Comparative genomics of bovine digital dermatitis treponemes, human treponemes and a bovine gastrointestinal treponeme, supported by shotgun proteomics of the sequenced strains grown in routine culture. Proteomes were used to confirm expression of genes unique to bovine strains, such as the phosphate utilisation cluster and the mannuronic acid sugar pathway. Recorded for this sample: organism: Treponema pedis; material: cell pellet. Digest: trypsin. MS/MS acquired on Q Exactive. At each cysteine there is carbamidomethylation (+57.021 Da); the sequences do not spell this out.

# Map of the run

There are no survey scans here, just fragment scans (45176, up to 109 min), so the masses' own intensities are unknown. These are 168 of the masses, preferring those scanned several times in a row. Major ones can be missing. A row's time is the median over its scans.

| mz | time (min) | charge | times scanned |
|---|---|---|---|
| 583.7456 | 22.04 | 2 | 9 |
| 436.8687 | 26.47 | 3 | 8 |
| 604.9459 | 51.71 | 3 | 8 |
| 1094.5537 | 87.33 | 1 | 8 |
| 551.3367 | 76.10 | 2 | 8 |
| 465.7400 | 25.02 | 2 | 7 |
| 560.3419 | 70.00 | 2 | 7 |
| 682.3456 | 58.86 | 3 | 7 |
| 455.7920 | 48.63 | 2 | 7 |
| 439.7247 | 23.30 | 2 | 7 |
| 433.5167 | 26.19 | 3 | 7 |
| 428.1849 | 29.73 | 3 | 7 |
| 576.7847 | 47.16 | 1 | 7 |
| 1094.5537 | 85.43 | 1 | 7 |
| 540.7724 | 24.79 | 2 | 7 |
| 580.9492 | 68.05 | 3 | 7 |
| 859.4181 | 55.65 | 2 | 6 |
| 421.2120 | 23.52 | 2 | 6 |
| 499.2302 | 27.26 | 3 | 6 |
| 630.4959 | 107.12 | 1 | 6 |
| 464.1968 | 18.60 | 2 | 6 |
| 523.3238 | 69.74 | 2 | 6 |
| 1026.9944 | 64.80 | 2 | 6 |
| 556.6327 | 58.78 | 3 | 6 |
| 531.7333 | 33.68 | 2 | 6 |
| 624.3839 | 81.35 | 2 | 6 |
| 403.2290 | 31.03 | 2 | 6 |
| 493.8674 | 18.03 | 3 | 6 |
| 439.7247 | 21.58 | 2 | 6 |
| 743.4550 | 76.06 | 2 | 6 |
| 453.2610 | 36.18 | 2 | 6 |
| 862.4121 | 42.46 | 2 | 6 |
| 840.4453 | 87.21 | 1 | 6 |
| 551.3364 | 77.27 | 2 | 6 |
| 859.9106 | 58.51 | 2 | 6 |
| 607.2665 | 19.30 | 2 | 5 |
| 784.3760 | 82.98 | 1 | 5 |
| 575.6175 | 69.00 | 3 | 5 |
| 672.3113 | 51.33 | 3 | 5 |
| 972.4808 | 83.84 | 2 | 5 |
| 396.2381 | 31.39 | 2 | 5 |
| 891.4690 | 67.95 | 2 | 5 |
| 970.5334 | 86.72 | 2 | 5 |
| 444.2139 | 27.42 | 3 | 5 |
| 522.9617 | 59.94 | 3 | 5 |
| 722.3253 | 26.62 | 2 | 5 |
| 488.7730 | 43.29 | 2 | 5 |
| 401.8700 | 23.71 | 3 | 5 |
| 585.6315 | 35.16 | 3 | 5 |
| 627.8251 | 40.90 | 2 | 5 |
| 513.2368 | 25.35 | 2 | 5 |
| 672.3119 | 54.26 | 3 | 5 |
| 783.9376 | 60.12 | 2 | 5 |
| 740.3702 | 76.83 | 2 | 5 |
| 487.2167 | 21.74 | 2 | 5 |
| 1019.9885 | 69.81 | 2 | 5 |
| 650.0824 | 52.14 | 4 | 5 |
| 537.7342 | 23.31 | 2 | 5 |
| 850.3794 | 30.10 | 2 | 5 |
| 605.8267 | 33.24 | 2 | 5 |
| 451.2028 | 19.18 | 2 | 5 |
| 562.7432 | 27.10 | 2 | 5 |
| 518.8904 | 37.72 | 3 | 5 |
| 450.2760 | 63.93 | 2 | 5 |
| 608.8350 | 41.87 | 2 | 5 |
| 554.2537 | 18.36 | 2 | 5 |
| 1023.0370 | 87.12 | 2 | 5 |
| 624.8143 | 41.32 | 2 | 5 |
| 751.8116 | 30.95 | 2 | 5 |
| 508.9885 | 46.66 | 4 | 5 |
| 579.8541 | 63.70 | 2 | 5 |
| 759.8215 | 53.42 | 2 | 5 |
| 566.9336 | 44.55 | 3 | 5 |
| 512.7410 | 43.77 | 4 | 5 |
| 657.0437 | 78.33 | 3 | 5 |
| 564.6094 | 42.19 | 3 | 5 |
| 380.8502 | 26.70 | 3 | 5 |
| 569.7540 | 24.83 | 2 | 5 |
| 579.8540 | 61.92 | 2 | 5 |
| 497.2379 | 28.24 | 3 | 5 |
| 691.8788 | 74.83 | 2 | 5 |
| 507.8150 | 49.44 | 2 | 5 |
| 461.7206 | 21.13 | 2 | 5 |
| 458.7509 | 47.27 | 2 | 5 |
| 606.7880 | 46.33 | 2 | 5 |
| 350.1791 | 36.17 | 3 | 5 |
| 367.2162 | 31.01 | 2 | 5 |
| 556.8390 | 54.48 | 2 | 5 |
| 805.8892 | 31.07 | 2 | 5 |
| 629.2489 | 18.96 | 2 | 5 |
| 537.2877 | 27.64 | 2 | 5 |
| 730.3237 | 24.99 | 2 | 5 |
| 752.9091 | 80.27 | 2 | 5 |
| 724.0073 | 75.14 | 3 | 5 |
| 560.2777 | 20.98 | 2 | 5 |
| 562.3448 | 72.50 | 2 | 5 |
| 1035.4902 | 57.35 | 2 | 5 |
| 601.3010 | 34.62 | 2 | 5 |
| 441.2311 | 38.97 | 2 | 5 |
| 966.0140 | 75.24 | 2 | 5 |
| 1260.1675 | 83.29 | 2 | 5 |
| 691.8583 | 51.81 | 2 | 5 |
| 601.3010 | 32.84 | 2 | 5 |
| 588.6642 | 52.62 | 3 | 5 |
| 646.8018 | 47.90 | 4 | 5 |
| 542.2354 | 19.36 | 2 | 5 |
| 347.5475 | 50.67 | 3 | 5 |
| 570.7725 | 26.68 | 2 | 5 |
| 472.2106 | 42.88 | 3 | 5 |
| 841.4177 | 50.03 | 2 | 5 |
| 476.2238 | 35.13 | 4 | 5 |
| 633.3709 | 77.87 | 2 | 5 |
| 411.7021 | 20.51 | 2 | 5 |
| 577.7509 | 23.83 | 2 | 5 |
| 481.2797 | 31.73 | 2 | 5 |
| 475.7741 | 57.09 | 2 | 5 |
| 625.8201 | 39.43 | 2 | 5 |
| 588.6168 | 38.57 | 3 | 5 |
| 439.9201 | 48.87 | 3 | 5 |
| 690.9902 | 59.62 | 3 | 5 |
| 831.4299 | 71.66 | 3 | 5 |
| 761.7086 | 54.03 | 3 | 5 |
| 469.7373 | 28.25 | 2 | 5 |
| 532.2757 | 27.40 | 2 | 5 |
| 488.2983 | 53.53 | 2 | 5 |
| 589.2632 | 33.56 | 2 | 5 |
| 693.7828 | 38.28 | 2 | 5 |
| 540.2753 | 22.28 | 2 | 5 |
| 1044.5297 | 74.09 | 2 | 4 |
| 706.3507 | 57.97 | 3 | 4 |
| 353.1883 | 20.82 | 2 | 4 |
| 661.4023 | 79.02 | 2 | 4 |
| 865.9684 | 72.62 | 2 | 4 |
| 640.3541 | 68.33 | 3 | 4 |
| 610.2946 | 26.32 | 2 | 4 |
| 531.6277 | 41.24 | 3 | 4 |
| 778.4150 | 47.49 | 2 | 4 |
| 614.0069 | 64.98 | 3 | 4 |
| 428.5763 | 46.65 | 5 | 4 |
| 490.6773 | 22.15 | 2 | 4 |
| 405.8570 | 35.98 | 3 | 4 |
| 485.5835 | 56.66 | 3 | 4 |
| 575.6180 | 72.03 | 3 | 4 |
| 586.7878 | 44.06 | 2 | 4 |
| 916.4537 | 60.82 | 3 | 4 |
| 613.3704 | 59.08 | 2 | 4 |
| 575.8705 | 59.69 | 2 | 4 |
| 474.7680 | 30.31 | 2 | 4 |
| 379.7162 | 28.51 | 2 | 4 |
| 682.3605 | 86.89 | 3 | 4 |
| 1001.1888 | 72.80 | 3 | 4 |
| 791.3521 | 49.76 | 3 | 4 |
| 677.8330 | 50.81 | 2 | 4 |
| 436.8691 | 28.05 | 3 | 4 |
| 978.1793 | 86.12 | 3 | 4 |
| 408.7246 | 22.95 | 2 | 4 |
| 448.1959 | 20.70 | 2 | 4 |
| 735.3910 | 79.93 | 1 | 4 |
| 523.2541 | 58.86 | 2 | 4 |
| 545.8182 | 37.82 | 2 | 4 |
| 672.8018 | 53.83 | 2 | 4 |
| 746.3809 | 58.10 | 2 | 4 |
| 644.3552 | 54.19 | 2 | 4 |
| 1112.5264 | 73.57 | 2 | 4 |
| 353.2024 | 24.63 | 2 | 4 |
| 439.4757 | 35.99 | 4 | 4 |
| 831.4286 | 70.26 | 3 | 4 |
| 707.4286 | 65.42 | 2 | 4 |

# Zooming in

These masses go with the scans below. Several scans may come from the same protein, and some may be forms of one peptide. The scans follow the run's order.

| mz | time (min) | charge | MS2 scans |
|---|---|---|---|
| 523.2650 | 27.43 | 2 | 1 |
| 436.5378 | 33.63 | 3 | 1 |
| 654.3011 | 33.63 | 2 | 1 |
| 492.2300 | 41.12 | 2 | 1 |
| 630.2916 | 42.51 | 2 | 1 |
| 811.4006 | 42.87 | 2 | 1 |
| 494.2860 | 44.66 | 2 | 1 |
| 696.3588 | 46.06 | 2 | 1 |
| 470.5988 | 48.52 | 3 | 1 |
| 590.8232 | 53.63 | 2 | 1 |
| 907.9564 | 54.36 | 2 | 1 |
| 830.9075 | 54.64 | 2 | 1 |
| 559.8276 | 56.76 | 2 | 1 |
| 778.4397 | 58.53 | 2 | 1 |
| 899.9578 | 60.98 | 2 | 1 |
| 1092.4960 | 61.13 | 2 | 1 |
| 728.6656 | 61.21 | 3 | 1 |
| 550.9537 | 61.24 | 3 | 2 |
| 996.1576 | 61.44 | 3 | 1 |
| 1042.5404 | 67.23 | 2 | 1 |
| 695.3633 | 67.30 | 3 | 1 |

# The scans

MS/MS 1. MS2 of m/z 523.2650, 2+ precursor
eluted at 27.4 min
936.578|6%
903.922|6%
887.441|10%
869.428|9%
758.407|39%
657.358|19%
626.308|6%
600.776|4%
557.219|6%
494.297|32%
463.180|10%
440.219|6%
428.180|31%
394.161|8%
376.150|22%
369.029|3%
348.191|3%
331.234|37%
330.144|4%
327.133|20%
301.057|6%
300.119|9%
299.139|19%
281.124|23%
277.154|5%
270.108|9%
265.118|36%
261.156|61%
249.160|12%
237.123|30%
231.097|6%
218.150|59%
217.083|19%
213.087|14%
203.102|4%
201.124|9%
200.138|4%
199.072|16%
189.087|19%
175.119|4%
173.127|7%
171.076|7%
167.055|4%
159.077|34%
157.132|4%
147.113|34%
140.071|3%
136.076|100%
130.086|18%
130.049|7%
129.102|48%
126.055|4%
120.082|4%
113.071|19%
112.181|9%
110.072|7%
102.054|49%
Candidate peptides:
1. ASETYYIAK - high, 99%
Source protein: Rhodanese domain-containing protein (TPE_1769, S6A0L5, Treponema pedis)
Explained peaks:
y1	147.113
y2	218.150
y3	331.234
y4	494.297
y5	657.358
y6	758.407
b2	159.077
y1-H2O	129.102
y1-NH3	130.086
y2-H2O	200.138
y2-NH3	201.124
b3-H2O	270.108
internal SE-CO	189.087
internal SE-H2O	199.072
internal ET-CO	203.102
internal ET-H2O	213.087
internal SE	217.083
internal ET	231.097
internal TY-CO	237.123
internal YI-CO	249.160
internal TY	265.118
internal YI	277.154
internal YY-CO	299.139
internal YY	327.133
internal YIA	348.191
internal ETY-H2O	376.150
internal ETY	394.161
internal TYY	428.180
internal YYI	440.219
Imm-E	102.054
Imm-Y	136.076

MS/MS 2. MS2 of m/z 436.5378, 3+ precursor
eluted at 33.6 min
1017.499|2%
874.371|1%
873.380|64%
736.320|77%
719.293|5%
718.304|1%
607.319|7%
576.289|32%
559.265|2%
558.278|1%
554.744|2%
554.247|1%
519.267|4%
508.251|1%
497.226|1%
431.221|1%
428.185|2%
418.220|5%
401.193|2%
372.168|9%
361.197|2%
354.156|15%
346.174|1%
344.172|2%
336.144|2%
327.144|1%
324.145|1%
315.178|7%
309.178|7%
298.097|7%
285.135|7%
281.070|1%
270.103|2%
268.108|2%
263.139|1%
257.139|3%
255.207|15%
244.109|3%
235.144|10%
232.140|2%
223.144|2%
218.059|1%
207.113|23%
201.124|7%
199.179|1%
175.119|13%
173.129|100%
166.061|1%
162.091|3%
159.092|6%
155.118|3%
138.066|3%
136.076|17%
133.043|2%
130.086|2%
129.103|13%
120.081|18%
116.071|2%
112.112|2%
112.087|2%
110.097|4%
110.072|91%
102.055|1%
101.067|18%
Candidate peptides:
1. TVSFHCGTGWR - high, 99%
Source protein: Rhodanese domain-containing protein (TPE_1769, S6A0L5, Treponema pedis)
Explained peaks:
y1	175.119
y2	361.197
y3	418.220
y4	519.267
y5	576.289
y6	736.320
y7	873.380
y9^2	554.247
b2	201.124
y2-NH3	344.172
y3-NH3	401.193
y5-H2O	558.278
y5-NH3	559.265
y6-H2O	718.304
y6-NH3	719.293
y7-H2O^2	428.185
a2	173.129
internal CG	218.059
internal GW	244.109
internal FH-CO	257.139
internal HC-CO	270.103
internal FH	285.135
internal HC	298.097
internal SFH-H2O	354.156
internal SFH	372.168
Imm-H	110.072
Imm-R-NH3	112.087
Imm-F	120.081
Imm-C(cam)	133.043
Imm-W	159.092

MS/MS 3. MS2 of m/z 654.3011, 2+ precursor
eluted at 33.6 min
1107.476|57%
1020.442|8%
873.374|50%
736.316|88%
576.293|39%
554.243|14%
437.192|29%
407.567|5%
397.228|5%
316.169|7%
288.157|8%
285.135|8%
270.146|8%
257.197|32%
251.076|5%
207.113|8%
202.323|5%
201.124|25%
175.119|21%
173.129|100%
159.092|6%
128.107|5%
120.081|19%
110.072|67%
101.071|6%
Same neutral mass as scan 2, in a different charge state and at about the same time. Shared peaks include scan 2's b2, y1, y5, y6, y7 and y9^2.
Candidate peptides:
1. TVSFHCGTGWR - high, 99%
Source protein: Rhodanese domain-containing protein (TPE_1769, S6A0L5, Treponema pedis)
Explained peaks:
y1	175.119
y5	576.293
y6	736.316
y7	873.374
y7^2	437.192
y8	1020.442
y9	1107.476
y9^2	554.243
b2	201.124
b3	288.157
b3-H2O	270.146
a2	173.129
internal FH	285.135
Imm-H	110.072
Imm-F	120.081
Imm-W	159.092

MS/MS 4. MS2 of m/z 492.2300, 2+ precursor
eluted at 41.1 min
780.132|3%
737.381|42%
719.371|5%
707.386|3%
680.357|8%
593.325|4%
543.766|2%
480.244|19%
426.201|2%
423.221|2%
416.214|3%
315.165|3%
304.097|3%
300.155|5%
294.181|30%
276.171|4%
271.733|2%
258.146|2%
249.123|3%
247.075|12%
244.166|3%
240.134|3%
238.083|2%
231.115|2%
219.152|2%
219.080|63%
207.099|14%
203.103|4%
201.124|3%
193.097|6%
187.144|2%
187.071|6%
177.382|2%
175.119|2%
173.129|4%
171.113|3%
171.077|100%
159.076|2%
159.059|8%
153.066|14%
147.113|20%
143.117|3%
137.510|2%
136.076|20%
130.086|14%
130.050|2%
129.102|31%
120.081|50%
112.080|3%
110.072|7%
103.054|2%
Candidate peptides:
1. DMGSIGEFK - high, 99%
Source protein: Dentilisin component prcA like protein (prcA, S5ZVT0, Treponema pedis)
Explained peaks:
y1	147.113
y2	294.181
y3	423.221
y4	480.244
y5	593.325
y6	680.357
y7	737.381
b2	247.075
b3	304.097
y1-H2O	129.102
y1-NH3	130.086
y2-H2O	276.171
y7-H2O	719.371
y8-NH3^2	426.201
a2	219.080
internal IG-CO	143.117
internal GE-CO	159.076
internal IG	171.113
internal SI-CO	173.129
internal GE	187.071
internal SI	201.124
internal GSI-H2O	240.134
internal GSI	258.146
internal IGE	300.155
internal GSIG	315.165
Imm-F	120.081

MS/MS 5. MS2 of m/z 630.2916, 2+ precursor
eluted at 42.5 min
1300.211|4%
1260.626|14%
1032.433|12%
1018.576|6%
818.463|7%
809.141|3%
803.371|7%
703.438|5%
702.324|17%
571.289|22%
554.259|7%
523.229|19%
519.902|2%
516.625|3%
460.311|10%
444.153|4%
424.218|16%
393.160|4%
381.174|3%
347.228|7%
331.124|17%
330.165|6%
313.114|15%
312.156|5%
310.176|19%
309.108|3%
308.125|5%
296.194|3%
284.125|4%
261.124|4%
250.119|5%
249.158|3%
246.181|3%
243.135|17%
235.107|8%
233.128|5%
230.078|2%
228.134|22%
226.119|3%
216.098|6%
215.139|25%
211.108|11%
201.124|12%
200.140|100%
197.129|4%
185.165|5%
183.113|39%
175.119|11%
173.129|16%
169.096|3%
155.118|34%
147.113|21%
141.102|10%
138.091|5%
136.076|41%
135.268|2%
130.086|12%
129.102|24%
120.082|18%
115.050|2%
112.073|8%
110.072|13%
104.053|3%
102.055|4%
Candidate peptides:
1. NLDNTMFNYK - high, 99%
Source protein: Rhodanese domain-containing protein (TPE_1769, S6A0L5, Treponema pedis)
Explained peaks:
y1	147.113
y2	310.176
y3	424.218
y4	571.289
y5	702.324
y6	803.371
y8	1032.433
b2	228.134
y1-H2O	129.102
y1-NH3	130.086
y4-NH3	554.259
b2-NH3	211.108
a2	200.140
internal NT	216.098
internal DN	230.078
internal DNT-H2O	313.114
internal DNT	331.124
internal MFN	393.160
Imm-M	104.053
Imm-F	120.082
Imm-Y	136.076

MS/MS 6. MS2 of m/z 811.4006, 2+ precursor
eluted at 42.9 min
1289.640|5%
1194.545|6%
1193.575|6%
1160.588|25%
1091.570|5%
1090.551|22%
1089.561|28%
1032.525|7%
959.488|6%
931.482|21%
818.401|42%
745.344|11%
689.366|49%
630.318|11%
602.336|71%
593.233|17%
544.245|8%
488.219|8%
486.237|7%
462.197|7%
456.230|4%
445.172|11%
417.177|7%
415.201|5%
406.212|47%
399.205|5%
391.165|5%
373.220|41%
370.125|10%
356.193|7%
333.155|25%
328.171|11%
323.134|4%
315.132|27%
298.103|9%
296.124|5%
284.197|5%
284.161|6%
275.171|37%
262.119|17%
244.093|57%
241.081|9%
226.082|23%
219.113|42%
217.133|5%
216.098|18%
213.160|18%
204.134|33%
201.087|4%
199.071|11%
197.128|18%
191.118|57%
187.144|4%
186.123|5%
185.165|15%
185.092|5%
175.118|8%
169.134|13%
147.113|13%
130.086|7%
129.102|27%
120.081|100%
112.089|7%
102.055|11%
Candidate peptides:
1. AFNEAGTIESPVMAGK - high, 99%
Source protein: Dentilisin component prcA like protein (prcA, S5ZVT0, Treponema pedis)
Explained peaks:
y1	147.113
y2	204.134
y3	275.171
y4	406.212
y6	602.336
y7	689.366
y8	818.401
y9	931.482
y10	1032.525
y11	1089.561
y12	1160.588
y13	1289.640
b2	219.113
b3	333.155
b4	462.197
y1-H2O	129.102
y1-NH3	130.086
y2-H2O	186.123
b4-NH3	445.172
a2	191.118
internal PV-CO	169.134
internal SP	185.092
internal PV	197.128
internal EA	201.087
internal NE-CO	216.098
internal NE-H2O	226.082
internal NE	244.093
internal FN	262.119
internal SPV	284.161
internal NEA	315.132
internal PVM	328.171
internal PVMA	399.205
internal SPVM	415.201
internal PVMAG	456.230
Imm-E	102.055
Imm-F	120.081

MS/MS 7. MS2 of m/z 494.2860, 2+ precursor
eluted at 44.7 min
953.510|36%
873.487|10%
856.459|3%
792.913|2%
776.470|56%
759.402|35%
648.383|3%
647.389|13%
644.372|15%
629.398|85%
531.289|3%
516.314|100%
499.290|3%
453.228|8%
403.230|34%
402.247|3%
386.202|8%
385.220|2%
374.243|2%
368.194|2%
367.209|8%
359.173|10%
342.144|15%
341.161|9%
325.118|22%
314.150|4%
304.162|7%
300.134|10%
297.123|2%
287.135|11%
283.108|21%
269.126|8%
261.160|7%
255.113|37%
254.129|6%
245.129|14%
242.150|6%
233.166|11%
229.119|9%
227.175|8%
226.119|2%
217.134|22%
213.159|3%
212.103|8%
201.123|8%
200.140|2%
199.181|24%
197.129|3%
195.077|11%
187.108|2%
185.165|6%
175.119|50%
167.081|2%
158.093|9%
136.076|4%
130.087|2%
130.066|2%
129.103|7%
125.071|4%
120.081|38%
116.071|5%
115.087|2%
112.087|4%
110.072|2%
Candidate peptides:
1. NPFIIVER - high, 99%
Source protein: Dentilisin component prcA like protein (prcA, S5ZVT0, Treponema pedis)
Explained peaks:
y1	175.119
y2	304.162
y3	403.230
y4	516.314
y5	629.398
y6	776.470
b2	212.103
b3	359.173
y1-NH3	158.093
y2-NH3	287.135
y3-H2O	385.220
y3-NH3	386.202
y4-NH3	499.290
b2-NH3	195.077
b3-H2O	341.161
b3-NH3	342.144
internal IV-CO	185.165
internal VE-CO	201.123
internal IV	213.159
internal PF-CO	217.134
internal VE	229.119
internal FI-CO	233.166
internal PF	245.129
internal FI	261.160
internal FII	374.243
Imm-R-NH3	112.087
Imm-F	120.081
Likely co-fragmented peptide: IIDLENIR (2+), giving b2 227.175, y3 402.247, y4 531.289, y5 644.372, y6 759.402

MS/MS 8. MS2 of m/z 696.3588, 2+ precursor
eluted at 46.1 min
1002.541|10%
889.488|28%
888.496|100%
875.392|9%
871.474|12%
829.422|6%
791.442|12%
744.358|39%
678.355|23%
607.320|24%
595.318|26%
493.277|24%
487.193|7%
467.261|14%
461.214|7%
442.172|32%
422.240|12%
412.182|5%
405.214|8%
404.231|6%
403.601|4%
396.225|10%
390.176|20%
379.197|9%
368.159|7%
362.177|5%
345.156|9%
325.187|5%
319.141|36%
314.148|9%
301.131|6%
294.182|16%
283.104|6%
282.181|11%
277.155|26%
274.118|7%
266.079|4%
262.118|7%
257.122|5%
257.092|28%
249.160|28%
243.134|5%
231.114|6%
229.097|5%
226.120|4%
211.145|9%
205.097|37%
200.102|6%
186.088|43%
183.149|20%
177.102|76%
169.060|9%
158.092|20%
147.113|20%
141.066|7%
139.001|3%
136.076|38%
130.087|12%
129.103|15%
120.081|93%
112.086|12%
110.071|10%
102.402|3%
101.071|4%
Candidate peptides:
1. GFNANPLANAQFK - high, 99%
Source protein: Dentilisin component prcA like protein (prcA, S5ZVT0, Treponema pedis)
Explained peaks:
y1	147.113
y2	294.182
y3	422.240
y4	493.277
y5	607.320
y6	678.355
y7	791.442
y7^2	396.225
y8	888.496
y9	1002.541
b2	205.097
b3	319.141
b4	390.176
y1-H2O	129.103
y1-NH3	130.087
y2-NH3	277.155
y3-H2O	404.231
y3-NH3	405.214
y8-NH3	871.474
b3-H2O	301.131
b5-NH3	487.193
a2	177.102
internal NA-CO	158.092
internal PL-CO	183.149
internal NA	186.088
internal AQ	200.102
internal PL	211.145
internal ANA	257.122
internal FN	262.118
internal PLA	282.181
internal NAQ	314.148
internal NPL	325.187
internal NAQF	461.214
internal PLANA	467.261
internal PLANAQ	595.318
Imm-Q	101.071
Imm-F	120.081

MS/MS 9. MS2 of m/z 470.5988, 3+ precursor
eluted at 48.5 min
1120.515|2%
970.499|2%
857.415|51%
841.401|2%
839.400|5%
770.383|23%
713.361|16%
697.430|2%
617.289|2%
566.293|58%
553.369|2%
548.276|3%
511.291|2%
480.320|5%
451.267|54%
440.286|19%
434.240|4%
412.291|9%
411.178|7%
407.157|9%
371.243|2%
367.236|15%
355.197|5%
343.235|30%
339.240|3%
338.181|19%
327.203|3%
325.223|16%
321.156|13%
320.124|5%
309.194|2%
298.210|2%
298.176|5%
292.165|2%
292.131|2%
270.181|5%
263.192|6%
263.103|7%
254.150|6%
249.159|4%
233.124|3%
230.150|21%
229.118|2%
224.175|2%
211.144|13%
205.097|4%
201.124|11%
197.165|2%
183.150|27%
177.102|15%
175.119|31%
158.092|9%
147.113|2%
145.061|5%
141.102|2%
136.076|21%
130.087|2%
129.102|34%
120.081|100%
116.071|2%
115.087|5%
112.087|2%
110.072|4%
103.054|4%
Candidate peptides:
1. TKIPISGFDLYR - high, 99%
Source protein: Dentilisin component prcA like protein (prcA, S5ZVT0, Treponema pedis)
Explained peaks:
y1	175.119
y2	338.181
y3	451.267
y4	566.293
y5	713.361
y6	770.383
y7	857.415
y8	970.499
b2	230.150
b3	343.235
b4	440.286
b5	553.369
b7	697.430
y1-NH3	158.092
y2-NH3	321.156
y3-NH3	434.240
y4-H2O	548.276
y7-H2O	839.400
b3-H2O	325.223
a4	412.291
internal SG	145.061
internal GF-CO	177.102
internal IP-CO	183.150
internal IS	201.124
internal GF	205.097
internal IP	211.144
internal DL	229.118
internal FD	263.103
internal SGF	292.131
internal PIS	298.176
internal GFD	320.124
internal KIP	339.240
internal PISG	355.197
internal SGFD	407.157
internal PISGFD	617.289
Imm-R-NH3	112.087
Imm-F	120.081
Imm-Y	136.076

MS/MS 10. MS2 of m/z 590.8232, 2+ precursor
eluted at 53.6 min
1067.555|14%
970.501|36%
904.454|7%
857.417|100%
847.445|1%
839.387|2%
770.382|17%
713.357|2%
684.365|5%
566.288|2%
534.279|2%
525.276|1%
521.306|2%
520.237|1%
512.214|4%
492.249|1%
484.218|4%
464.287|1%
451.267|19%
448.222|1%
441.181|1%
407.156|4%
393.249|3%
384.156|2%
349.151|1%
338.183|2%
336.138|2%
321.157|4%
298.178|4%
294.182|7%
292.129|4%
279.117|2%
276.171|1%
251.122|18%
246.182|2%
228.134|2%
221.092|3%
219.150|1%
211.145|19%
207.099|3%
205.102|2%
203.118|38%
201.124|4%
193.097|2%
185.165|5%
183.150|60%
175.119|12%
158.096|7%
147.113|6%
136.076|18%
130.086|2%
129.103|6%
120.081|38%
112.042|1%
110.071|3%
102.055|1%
Against scan 9, the neutral mass is about 229.14 Da lighter. Recurring here: scan 9's y1, y2, y3, y4, y5, y6, y7 and y8. Shifted by that mass: that scan's b4 to 211.145 (b2 here).
Candidate peptides:
1. IPISGFDLYR - high, 99%
Source protein: Dentilisin component prcA like protein (prcA, S5ZVT0, Treponema pedis)
Explained peaks:
y1	175.119
y2	338.183
y3	451.267
y4	566.288
y5	713.357
y6	770.382
y7	857.417
y8	970.501
y9	1067.555
y9^2	534.279
b2	211.145
y2-NH3	321.157
y9-H2O^2	525.276
b4-H2O	393.249
a2	183.150
internal IS	201.124
internal SGF	292.129
internal PIS	298.178
internal SGFD	407.156
Imm-F	120.081
Imm-Y	136.076
Likely co-fragmented peptide: FMGYYGAVFK (2+), giving y1 147.113, b2 279.117, y2 294.182, b3 336.138, y4 464.287, y5 521.306, y8 904.454

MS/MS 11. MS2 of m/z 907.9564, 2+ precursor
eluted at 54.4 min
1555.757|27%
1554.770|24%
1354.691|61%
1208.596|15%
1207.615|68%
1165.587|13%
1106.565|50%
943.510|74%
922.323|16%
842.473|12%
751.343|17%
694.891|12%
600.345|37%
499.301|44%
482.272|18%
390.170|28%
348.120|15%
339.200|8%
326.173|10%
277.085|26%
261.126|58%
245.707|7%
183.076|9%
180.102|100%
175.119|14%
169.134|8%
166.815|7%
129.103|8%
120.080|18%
Candidate peptides:
1. LM[+15.9949]EAFTYTLETPINR - high, 99%
Source protein: Dentilisin component prcA like protein (prcA, S5ZVT0, Treponema pedis)
Explained peaks:
y1	175.119
y4	499.301
y5	600.345
y7	842.473
y8	943.510
y9	1106.565
y10	1207.615
y11	1354.691
y13	1554.770
b2	261.126
b3	390.170
y4-NH3	482.272
b3-CH4SO	326.173
internal M[+15.9949]E	277.085
internal M[+15.9949]EA	348.120
Imm-F	120.080

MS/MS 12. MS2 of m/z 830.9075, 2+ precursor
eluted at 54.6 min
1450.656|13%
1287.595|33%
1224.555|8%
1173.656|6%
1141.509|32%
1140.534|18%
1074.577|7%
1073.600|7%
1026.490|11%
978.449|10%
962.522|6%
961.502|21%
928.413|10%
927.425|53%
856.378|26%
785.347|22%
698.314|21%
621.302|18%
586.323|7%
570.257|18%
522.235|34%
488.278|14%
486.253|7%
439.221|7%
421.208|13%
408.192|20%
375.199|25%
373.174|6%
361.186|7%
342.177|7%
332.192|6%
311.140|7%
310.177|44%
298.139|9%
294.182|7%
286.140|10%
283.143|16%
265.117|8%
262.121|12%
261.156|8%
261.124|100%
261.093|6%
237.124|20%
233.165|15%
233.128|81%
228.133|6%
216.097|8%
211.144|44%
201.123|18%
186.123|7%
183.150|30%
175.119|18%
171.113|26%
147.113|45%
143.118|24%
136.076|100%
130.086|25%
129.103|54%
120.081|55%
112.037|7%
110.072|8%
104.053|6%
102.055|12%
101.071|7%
Candidate peptides:
1. IPYFNVAASGAMEYK - high, 99%
Source protein: Dentilisin component prcA like protein (prcA, S5ZVT0, Treponema pedis)
Explained peaks:
y1	147.113
y2	310.177
y3	439.221
y4	570.257
y6	698.314
y7	785.347
y8	856.378
y9	927.425
y10	1026.490
y11	1140.534
y12	1287.595
y13	1450.656
b2	211.144
y1-H2O	129.103
y1-NH3	130.086
y3-H2O	421.208
a2	183.150
internal ASG	216.097
internal PY-CO	233.128
internal PY	261.124
internal YF-CO	283.143
internal YF	311.140
internal FNV	361.186
internal PYF	408.192
internal PYFN	522.235
internal PYFNV	621.302
Imm-E	102.055
Imm-M	104.053
Imm-F	120.081
Imm-Y	136.076
Likely co-fragmented peptide: AVDSLVISSANIIGGNK (2+), giving b2 171.113, y2 261.156, b3 286.140, b4 373.174, y4 375.199, b5 486.253, y5 488.278

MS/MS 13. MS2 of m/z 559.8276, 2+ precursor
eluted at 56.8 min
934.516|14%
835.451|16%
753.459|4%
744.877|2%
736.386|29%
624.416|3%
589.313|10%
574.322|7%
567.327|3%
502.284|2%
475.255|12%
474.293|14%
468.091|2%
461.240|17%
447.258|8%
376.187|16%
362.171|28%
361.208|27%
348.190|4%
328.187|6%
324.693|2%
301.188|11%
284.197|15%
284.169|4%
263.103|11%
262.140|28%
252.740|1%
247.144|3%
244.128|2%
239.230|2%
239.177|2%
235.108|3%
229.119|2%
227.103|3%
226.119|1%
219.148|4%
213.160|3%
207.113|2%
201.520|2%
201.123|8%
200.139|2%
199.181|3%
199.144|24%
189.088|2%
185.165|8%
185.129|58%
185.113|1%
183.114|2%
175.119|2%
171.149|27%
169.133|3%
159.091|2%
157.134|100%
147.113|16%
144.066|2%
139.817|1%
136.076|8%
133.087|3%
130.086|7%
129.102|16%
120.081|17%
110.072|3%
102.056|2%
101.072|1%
Candidate peptides:
1. AIVVFDIVDK - high, 99%
Source protein: Dentilisin component prcA like protein (prcA, S5ZVT0, Treponema pedis)
Explained peaks:
y1	147.113
y2	262.140
y3	361.208
y4	474.293
y5	589.313
y6	736.386
y7	835.451
y8	934.516
b2	185.129
b3	284.197
y1-H2O	129.102
y1-NH3	130.086
y2-H2O	244.128
a2	157.134
internal VV-CO	171.149
internal IV-CO	185.165
internal VV	199.144
internal DI-CO	201.123
internal IV	213.160
internal VF-CO	219.148
internal DI	229.119
internal FD-CO	235.108
internal VF	247.144
internal FD	263.103
internal DIV	328.187
internal VFD	362.171
internal FDI	376.187
internal VVFD	461.240
internal VFDI	475.255
Imm-F	120.081

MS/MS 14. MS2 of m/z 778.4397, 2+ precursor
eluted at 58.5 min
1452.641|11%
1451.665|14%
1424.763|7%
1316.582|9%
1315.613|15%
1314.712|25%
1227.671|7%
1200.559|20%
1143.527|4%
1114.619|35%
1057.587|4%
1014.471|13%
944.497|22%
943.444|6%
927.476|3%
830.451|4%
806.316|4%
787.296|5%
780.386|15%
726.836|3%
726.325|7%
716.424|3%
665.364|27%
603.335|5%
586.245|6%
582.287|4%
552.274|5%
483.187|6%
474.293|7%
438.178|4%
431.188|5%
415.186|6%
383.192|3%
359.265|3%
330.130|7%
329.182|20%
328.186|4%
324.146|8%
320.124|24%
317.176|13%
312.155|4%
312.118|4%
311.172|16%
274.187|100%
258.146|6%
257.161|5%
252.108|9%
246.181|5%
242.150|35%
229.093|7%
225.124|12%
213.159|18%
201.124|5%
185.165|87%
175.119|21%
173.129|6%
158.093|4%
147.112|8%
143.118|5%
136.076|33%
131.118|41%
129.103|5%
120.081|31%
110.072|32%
Candidate peptides:
1. LQSLGINNLEDIVK - high, 99%
Source protein: Dentilisin component prcA like protein (prcA, S5ZVT0, Treponema pedis)
Explained peaks:
y1	147.112
y2	246.181
y3	359.265
y4	474.293
y5	603.335
y6	716.424
y7	830.451
y8	944.497
y9	1057.587
y10	1114.619
y12	1314.712
b2	242.150
b3	329.182
y1-H2O	129.103
y8-NH3	927.476
y13-H2O	1424.763
b2-NH3	225.124
b3-H2O	311.172
b3-NH3	312.155
internal SLG	258.146
internal DIV	328.186

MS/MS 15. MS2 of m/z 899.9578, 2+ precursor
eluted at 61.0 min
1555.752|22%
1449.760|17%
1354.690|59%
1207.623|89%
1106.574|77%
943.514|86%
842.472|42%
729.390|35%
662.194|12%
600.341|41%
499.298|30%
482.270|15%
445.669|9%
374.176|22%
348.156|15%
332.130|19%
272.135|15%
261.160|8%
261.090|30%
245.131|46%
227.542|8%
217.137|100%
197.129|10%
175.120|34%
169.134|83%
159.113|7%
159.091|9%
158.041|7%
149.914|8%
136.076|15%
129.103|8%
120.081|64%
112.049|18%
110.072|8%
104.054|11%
Against scan 11, this peptide measures about 16.00 Da lighter. Recurring here: scan 11's y1, y4, y5, y7, y8, y9, y10 and y11. Moved by the same mass: that scan's b2 to 245.131, b3 to 374.176.
Candidate peptides:
1. LMEAFTYTLETPINR - high, 99%
Source protein: Dentilisin component prcA like protein (prcA, S5ZVT0, Treponema pedis)
Explained peaks:
y1	175.120
y4	499.298
y5	600.341
y6	729.390
y7	842.472
y8	943.514
y9	1106.574
y10	1207.623
y11	1354.690
b2	245.131
b3	374.176
y2-NH3	272.135
y4-NH3	482.270
a2	217.137
internal ME	261.090
internal EAF	348.156
Imm-M	104.054
Imm-F	120.081
Imm-Y	136.076

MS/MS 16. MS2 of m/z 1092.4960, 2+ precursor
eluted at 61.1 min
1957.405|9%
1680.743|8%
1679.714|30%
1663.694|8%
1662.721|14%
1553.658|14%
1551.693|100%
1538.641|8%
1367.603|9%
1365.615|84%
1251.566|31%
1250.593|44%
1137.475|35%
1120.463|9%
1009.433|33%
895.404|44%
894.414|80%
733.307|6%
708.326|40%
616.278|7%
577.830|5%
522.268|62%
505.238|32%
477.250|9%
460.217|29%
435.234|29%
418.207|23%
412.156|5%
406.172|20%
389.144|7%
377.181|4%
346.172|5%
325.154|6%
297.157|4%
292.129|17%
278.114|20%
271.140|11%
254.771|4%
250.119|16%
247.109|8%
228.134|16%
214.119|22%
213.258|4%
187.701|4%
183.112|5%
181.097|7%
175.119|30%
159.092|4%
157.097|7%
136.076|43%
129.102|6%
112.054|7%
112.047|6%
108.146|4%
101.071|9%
Candidate peptides:
1. AGVNYQWDIQDWGESPYR - high, 99%
Source protein: Dentilisin component prcA like protein (prcA, S5ZVT0, Treponema pedis)
Explained peaks:
y1	175.119
y3	435.234
y4	522.268
y6	708.326
y7	894.414
y8	1009.433
y9	1137.475
y10	1250.593
y11	1365.615
y12	1551.693
y13	1679.714
b3	228.134
b5	505.238
b14	1662.721
y3-NH3	418.207
y9-NH3	1120.463
b4-NH3	325.154
b6-NH3	616.278
a2	101.071
internal GV-CO	129.102
internal GV	157.097
internal VN	214.119
internal NY-CO	250.119
internal GVN	271.140
internal NY	278.114
internal YQ	292.129
internal VNY	377.181
internal NYQ	406.172
Imm-Y	136.076
Imm-W	159.092

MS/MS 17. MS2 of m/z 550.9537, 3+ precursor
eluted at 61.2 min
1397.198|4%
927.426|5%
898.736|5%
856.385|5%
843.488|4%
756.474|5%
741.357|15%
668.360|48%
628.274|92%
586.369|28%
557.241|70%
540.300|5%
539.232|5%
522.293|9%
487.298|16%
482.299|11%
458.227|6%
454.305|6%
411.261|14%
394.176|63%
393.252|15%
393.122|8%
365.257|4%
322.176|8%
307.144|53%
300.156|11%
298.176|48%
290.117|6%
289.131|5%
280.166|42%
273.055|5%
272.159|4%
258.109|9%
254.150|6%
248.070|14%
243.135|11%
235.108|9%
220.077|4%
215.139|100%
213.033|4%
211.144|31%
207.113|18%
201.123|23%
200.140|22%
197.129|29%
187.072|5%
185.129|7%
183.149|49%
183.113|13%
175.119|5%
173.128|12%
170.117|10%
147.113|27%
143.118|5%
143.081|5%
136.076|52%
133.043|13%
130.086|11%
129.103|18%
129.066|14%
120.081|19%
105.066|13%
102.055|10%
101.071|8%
Candidate peptides:
1. EIPLSLAADIAYSCK - high, 99%
Source protein: Dentilisin component prcA like protein (prcA, S5ZVT0, Treponema pedis)
Explained peaks:
y1	147.113
y2	307.144
y3	394.176
y4	557.241
y5	628.274
y6	741.357
y7	856.385
y8	927.426
b2	243.135
b5	540.300
y1-H2O	129.103
y1-NH3	130.086
y2-H2O	289.131
y2-NH3	290.117
y4-H2O	539.232
b3-H2O	322.176
b5-H2O	522.293
a1	102.055
a2	215.139
internal AA	143.081
internal LS-CO	173.128
internal LS-H2O	183.113
internal IP-CO	183.149
internal LA	185.129
internal AD	187.072
internal LS	201.123
internal AY-CO	207.113
internal IP	211.144
internal SC-CO	220.077
internal AY	235.108
internal SC	248.070
internal SLA-H2O	254.150
internal AAD	258.109
internal SLA	272.159
internal PLS-H2O	280.166
internal PLS	298.176
internal ADI	300.156
internal IPLS	411.261
internal PLSLA	482.299
Imm-C(cam)	133.043
Imm-Y	136.076

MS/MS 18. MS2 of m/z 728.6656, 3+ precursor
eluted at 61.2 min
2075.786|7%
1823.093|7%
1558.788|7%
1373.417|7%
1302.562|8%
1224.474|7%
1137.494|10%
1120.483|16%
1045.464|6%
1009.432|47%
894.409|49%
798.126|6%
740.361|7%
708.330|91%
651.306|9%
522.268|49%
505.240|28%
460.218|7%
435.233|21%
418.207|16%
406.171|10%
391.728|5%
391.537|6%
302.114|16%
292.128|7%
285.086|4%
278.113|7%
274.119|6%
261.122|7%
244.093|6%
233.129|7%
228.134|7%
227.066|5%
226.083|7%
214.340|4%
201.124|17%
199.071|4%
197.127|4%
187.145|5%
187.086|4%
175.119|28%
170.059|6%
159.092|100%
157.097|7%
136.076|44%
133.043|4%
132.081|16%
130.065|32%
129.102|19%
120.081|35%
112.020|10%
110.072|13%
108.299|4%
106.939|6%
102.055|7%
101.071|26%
Same neutral mass as scan 16, in a different charge state and at about the same time. Shared peaks include scan 16's b5, y1, y3, y4, y6, y7, y8 and y9.
Candidate peptides:
1. AGVNYQWDIQDWGESPYR - high, 99%
Source protein: Dentilisin component prcA like protein (prcA, S5ZVT0, Treponema pedis)
Explained peaks:
y1	175.119
y3	435.233
y4	522.268
y5	651.306
y6	708.330
y7	894.409
y8	1009.432
y9	1137.494
b3	228.134
b5	505.240
y3-NH3	418.207
a2	101.071
internal GV-CO	129.102
internal GV	157.097
internal PY-CO	233.129
internal QD	244.093
internal PY	261.122
internal WD-CO	274.119
internal NY	278.113
internal YQ	292.128
internal WD	302.114
internal NYQ	406.171
Imm-E	102.055
Imm-Y	136.076
Imm-W	159.092

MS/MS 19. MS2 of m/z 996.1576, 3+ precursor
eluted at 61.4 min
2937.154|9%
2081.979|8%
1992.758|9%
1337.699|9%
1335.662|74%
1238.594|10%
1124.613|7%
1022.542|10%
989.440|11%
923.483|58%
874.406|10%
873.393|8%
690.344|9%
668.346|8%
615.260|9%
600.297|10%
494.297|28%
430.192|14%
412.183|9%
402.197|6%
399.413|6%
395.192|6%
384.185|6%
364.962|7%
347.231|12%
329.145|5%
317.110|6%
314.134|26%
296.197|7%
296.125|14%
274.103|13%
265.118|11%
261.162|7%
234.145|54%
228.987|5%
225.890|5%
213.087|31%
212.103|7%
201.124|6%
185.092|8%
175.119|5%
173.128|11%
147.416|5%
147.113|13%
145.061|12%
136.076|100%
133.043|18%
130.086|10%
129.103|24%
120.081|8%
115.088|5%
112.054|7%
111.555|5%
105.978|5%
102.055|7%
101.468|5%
Candidate peptides:
1. LSIGGSPGSSTGISGEYTPDTVSDNIFISK - fairly high, 90%
Source protein: Dentilisin component prcA like protein (prcA, S5ZVT0, Treponema pedis)
Explained peaks:
y1	147.113
y2	234.145
y3	347.231
y4	494.297
y8	923.483
y9	1022.542
y12^2	668.346
b2	201.124
y1-H2O	129.103
y1-NH3	130.086
b3-H2O	296.197
a2	173.128
internal GS	145.061
internal SP	185.092
internal PD	213.087
internal IF	261.162
internal YT	265.118
internal SGE	274.103
internal TPD-H2O	296.125
internal TPD	314.134
internal SDN	317.110
internal SPGS	329.145
internal SDNI	430.192
internal PDTVSD	615.260
Imm-E	102.055
Imm-F	120.081
Imm-Y	136.076

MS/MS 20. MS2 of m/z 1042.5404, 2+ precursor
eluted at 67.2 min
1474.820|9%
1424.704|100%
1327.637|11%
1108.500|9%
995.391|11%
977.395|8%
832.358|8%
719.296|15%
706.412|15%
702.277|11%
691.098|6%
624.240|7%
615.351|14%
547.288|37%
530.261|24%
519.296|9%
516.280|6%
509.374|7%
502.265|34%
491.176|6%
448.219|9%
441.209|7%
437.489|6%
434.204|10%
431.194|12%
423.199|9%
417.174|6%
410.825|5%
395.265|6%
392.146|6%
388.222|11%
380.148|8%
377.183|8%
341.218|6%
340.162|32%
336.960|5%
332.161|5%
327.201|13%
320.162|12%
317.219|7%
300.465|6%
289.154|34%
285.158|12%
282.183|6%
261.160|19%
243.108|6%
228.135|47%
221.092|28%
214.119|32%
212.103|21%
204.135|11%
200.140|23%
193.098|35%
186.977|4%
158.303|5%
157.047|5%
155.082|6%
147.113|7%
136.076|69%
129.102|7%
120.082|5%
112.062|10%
Candidate peptides:
1. GYVNLIPNQTYDFELLGK - high, 99%
Source protein: Dentilisin component prcA like protein (prcA, S5ZVT0, Treponema pedis)
Explained peaks:
y1	147.113
y2	204.135
y3	317.219
y6	706.412
y12	1424.704
b2	221.092
b3	320.162
b4	434.204
b5	547.288
y1-H2O	129.102
b4-NH3	417.174
b5-NH3	530.261
a2	193.098
a5	519.296
internal NL-CO	200.140
internal PN	212.103
internal VN	214.119
internal NL	228.135
internal NQ	243.108
internal VNL	327.201
internal PNQ	340.162
internal NLI	341.218
internal YVN	377.183
internal TYD	380.148
internal DFE	392.146
internal PNQT	441.209
internal PNQTYD	719.296
Imm-F	120.082
Imm-Y	136.076

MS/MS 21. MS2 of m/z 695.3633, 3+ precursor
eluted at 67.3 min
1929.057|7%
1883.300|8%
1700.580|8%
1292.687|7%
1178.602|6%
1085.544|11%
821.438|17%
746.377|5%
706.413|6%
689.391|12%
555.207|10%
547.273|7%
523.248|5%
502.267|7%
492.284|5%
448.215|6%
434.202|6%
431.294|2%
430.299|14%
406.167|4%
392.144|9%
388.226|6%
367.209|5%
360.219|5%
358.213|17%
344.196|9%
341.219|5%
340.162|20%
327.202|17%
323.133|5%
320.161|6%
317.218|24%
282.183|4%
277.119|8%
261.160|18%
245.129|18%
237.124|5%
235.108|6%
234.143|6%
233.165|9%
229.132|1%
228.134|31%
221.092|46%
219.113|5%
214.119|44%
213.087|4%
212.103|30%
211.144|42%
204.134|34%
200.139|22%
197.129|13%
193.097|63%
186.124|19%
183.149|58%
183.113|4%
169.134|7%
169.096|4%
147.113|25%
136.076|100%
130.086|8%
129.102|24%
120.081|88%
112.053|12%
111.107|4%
Same neutral mass as scan 20, at another charge and at about the same time. Shared peaks include scan 20's b2, b3, b4, y1, y2, y3 and y6.
Candidate peptides:
1. GYVNLIPNQTYDFELLGK - high, 99%
Source protein: Dentilisin component prcA like protein (prcA, S5ZVT0, Treponema pedis)
Explained peaks:
y1	147.113
y2	204.134
y3	317.218
y4	430.299
y6	706.413
y7	821.438
y9	1085.544
b2	221.092
b3	320.161
b4	434.202
y1-H2O	129.102
y1-NH3	130.086
y2-H2O	186.124
y6-NH3	689.391
a2	193.097
internal IP-CO	183.149
internal NL-CO	200.139
internal IP	211.144
internal PN	212.103
internal VN	214.119
internal NL	228.134
internal FE	277.119
internal VNL	327.202
internal PNQ	340.162
internal NLI	341.219
internal DFE	392.144
internal YDFE	555.207
Imm-F	120.081
Imm-Y	136.076

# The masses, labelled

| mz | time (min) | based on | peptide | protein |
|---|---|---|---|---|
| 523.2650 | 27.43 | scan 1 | ASETYYIAK | Rhodanese domain-containing protein (S6A0L5) |
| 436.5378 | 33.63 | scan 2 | TVSFHCGTGWR | Rhodanese domain-containing protein (S6A0L5) |
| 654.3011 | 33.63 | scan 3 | TVSFHCGTGWR | Rhodanese domain-containing protein (S6A0L5) |
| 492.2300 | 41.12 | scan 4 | DMGSIGEFK | prcA |
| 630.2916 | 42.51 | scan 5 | NLDNTMFNYK | Rhodanese domain-containing protein (S6A0L5) |
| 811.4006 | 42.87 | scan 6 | AFNEAGTIESPVMAGK | prcA |
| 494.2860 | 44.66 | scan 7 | NPFIIVER | prcA |
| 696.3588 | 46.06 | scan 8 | GFNANPLANAQFK | prcA |
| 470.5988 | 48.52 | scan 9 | TKIPISGFDLYR | prcA |
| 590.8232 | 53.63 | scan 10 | IPISGFDLYR | prcA |
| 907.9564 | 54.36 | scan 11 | LM[+15.9949]EAFTYTLETPINR | prcA |
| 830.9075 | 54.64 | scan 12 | IPYFNVAASGAMEYK | prcA |
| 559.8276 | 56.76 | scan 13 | AIVVFDIVDK | prcA |
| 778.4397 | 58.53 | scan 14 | LQSLGINNLEDIVK | prcA |
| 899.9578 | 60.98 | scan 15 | LMEAFTYTLETPINR | prcA |
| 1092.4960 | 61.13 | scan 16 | AGVNYQWDIQDWGESPYR | prcA |
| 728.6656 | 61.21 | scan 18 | AGVNYQWDIQDWGESPYR | prcA |
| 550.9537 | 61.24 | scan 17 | EIPLSLAADIAYSCK | prcA |
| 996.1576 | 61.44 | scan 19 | LSIGGSPGSSTGISGEYTPDTVSDNIFISK | prcA |
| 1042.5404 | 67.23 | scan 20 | GYVNLIPNQTYDFELLGK | prcA |
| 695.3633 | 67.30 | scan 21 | GYVNLIPNQTYDFELLGK | prcA |

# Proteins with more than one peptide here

- Scans 1, 2, 3 and 5: 3 peptides of Rhodanese domain-containing protein (TPE_1769, S6A0L5, Treponema pedis). These scans cover residues 389-398 and 414-433 of its 479 residues.
- Scans 4, 6, 7, 8, 9, 10, 11, 12, 13, 14, 15, 16, 17, 18, 19, 20 and 21: 14 peptides of Dentilisin component prcA like protein (prcA, S5ZVT0, Treponema pedis). These scans cover residues 68-85, 173-202, 242-262, 305-314, 319-330, 332-340, 382-412, 414-428, 499-512 and 529-561 of its 603 residues.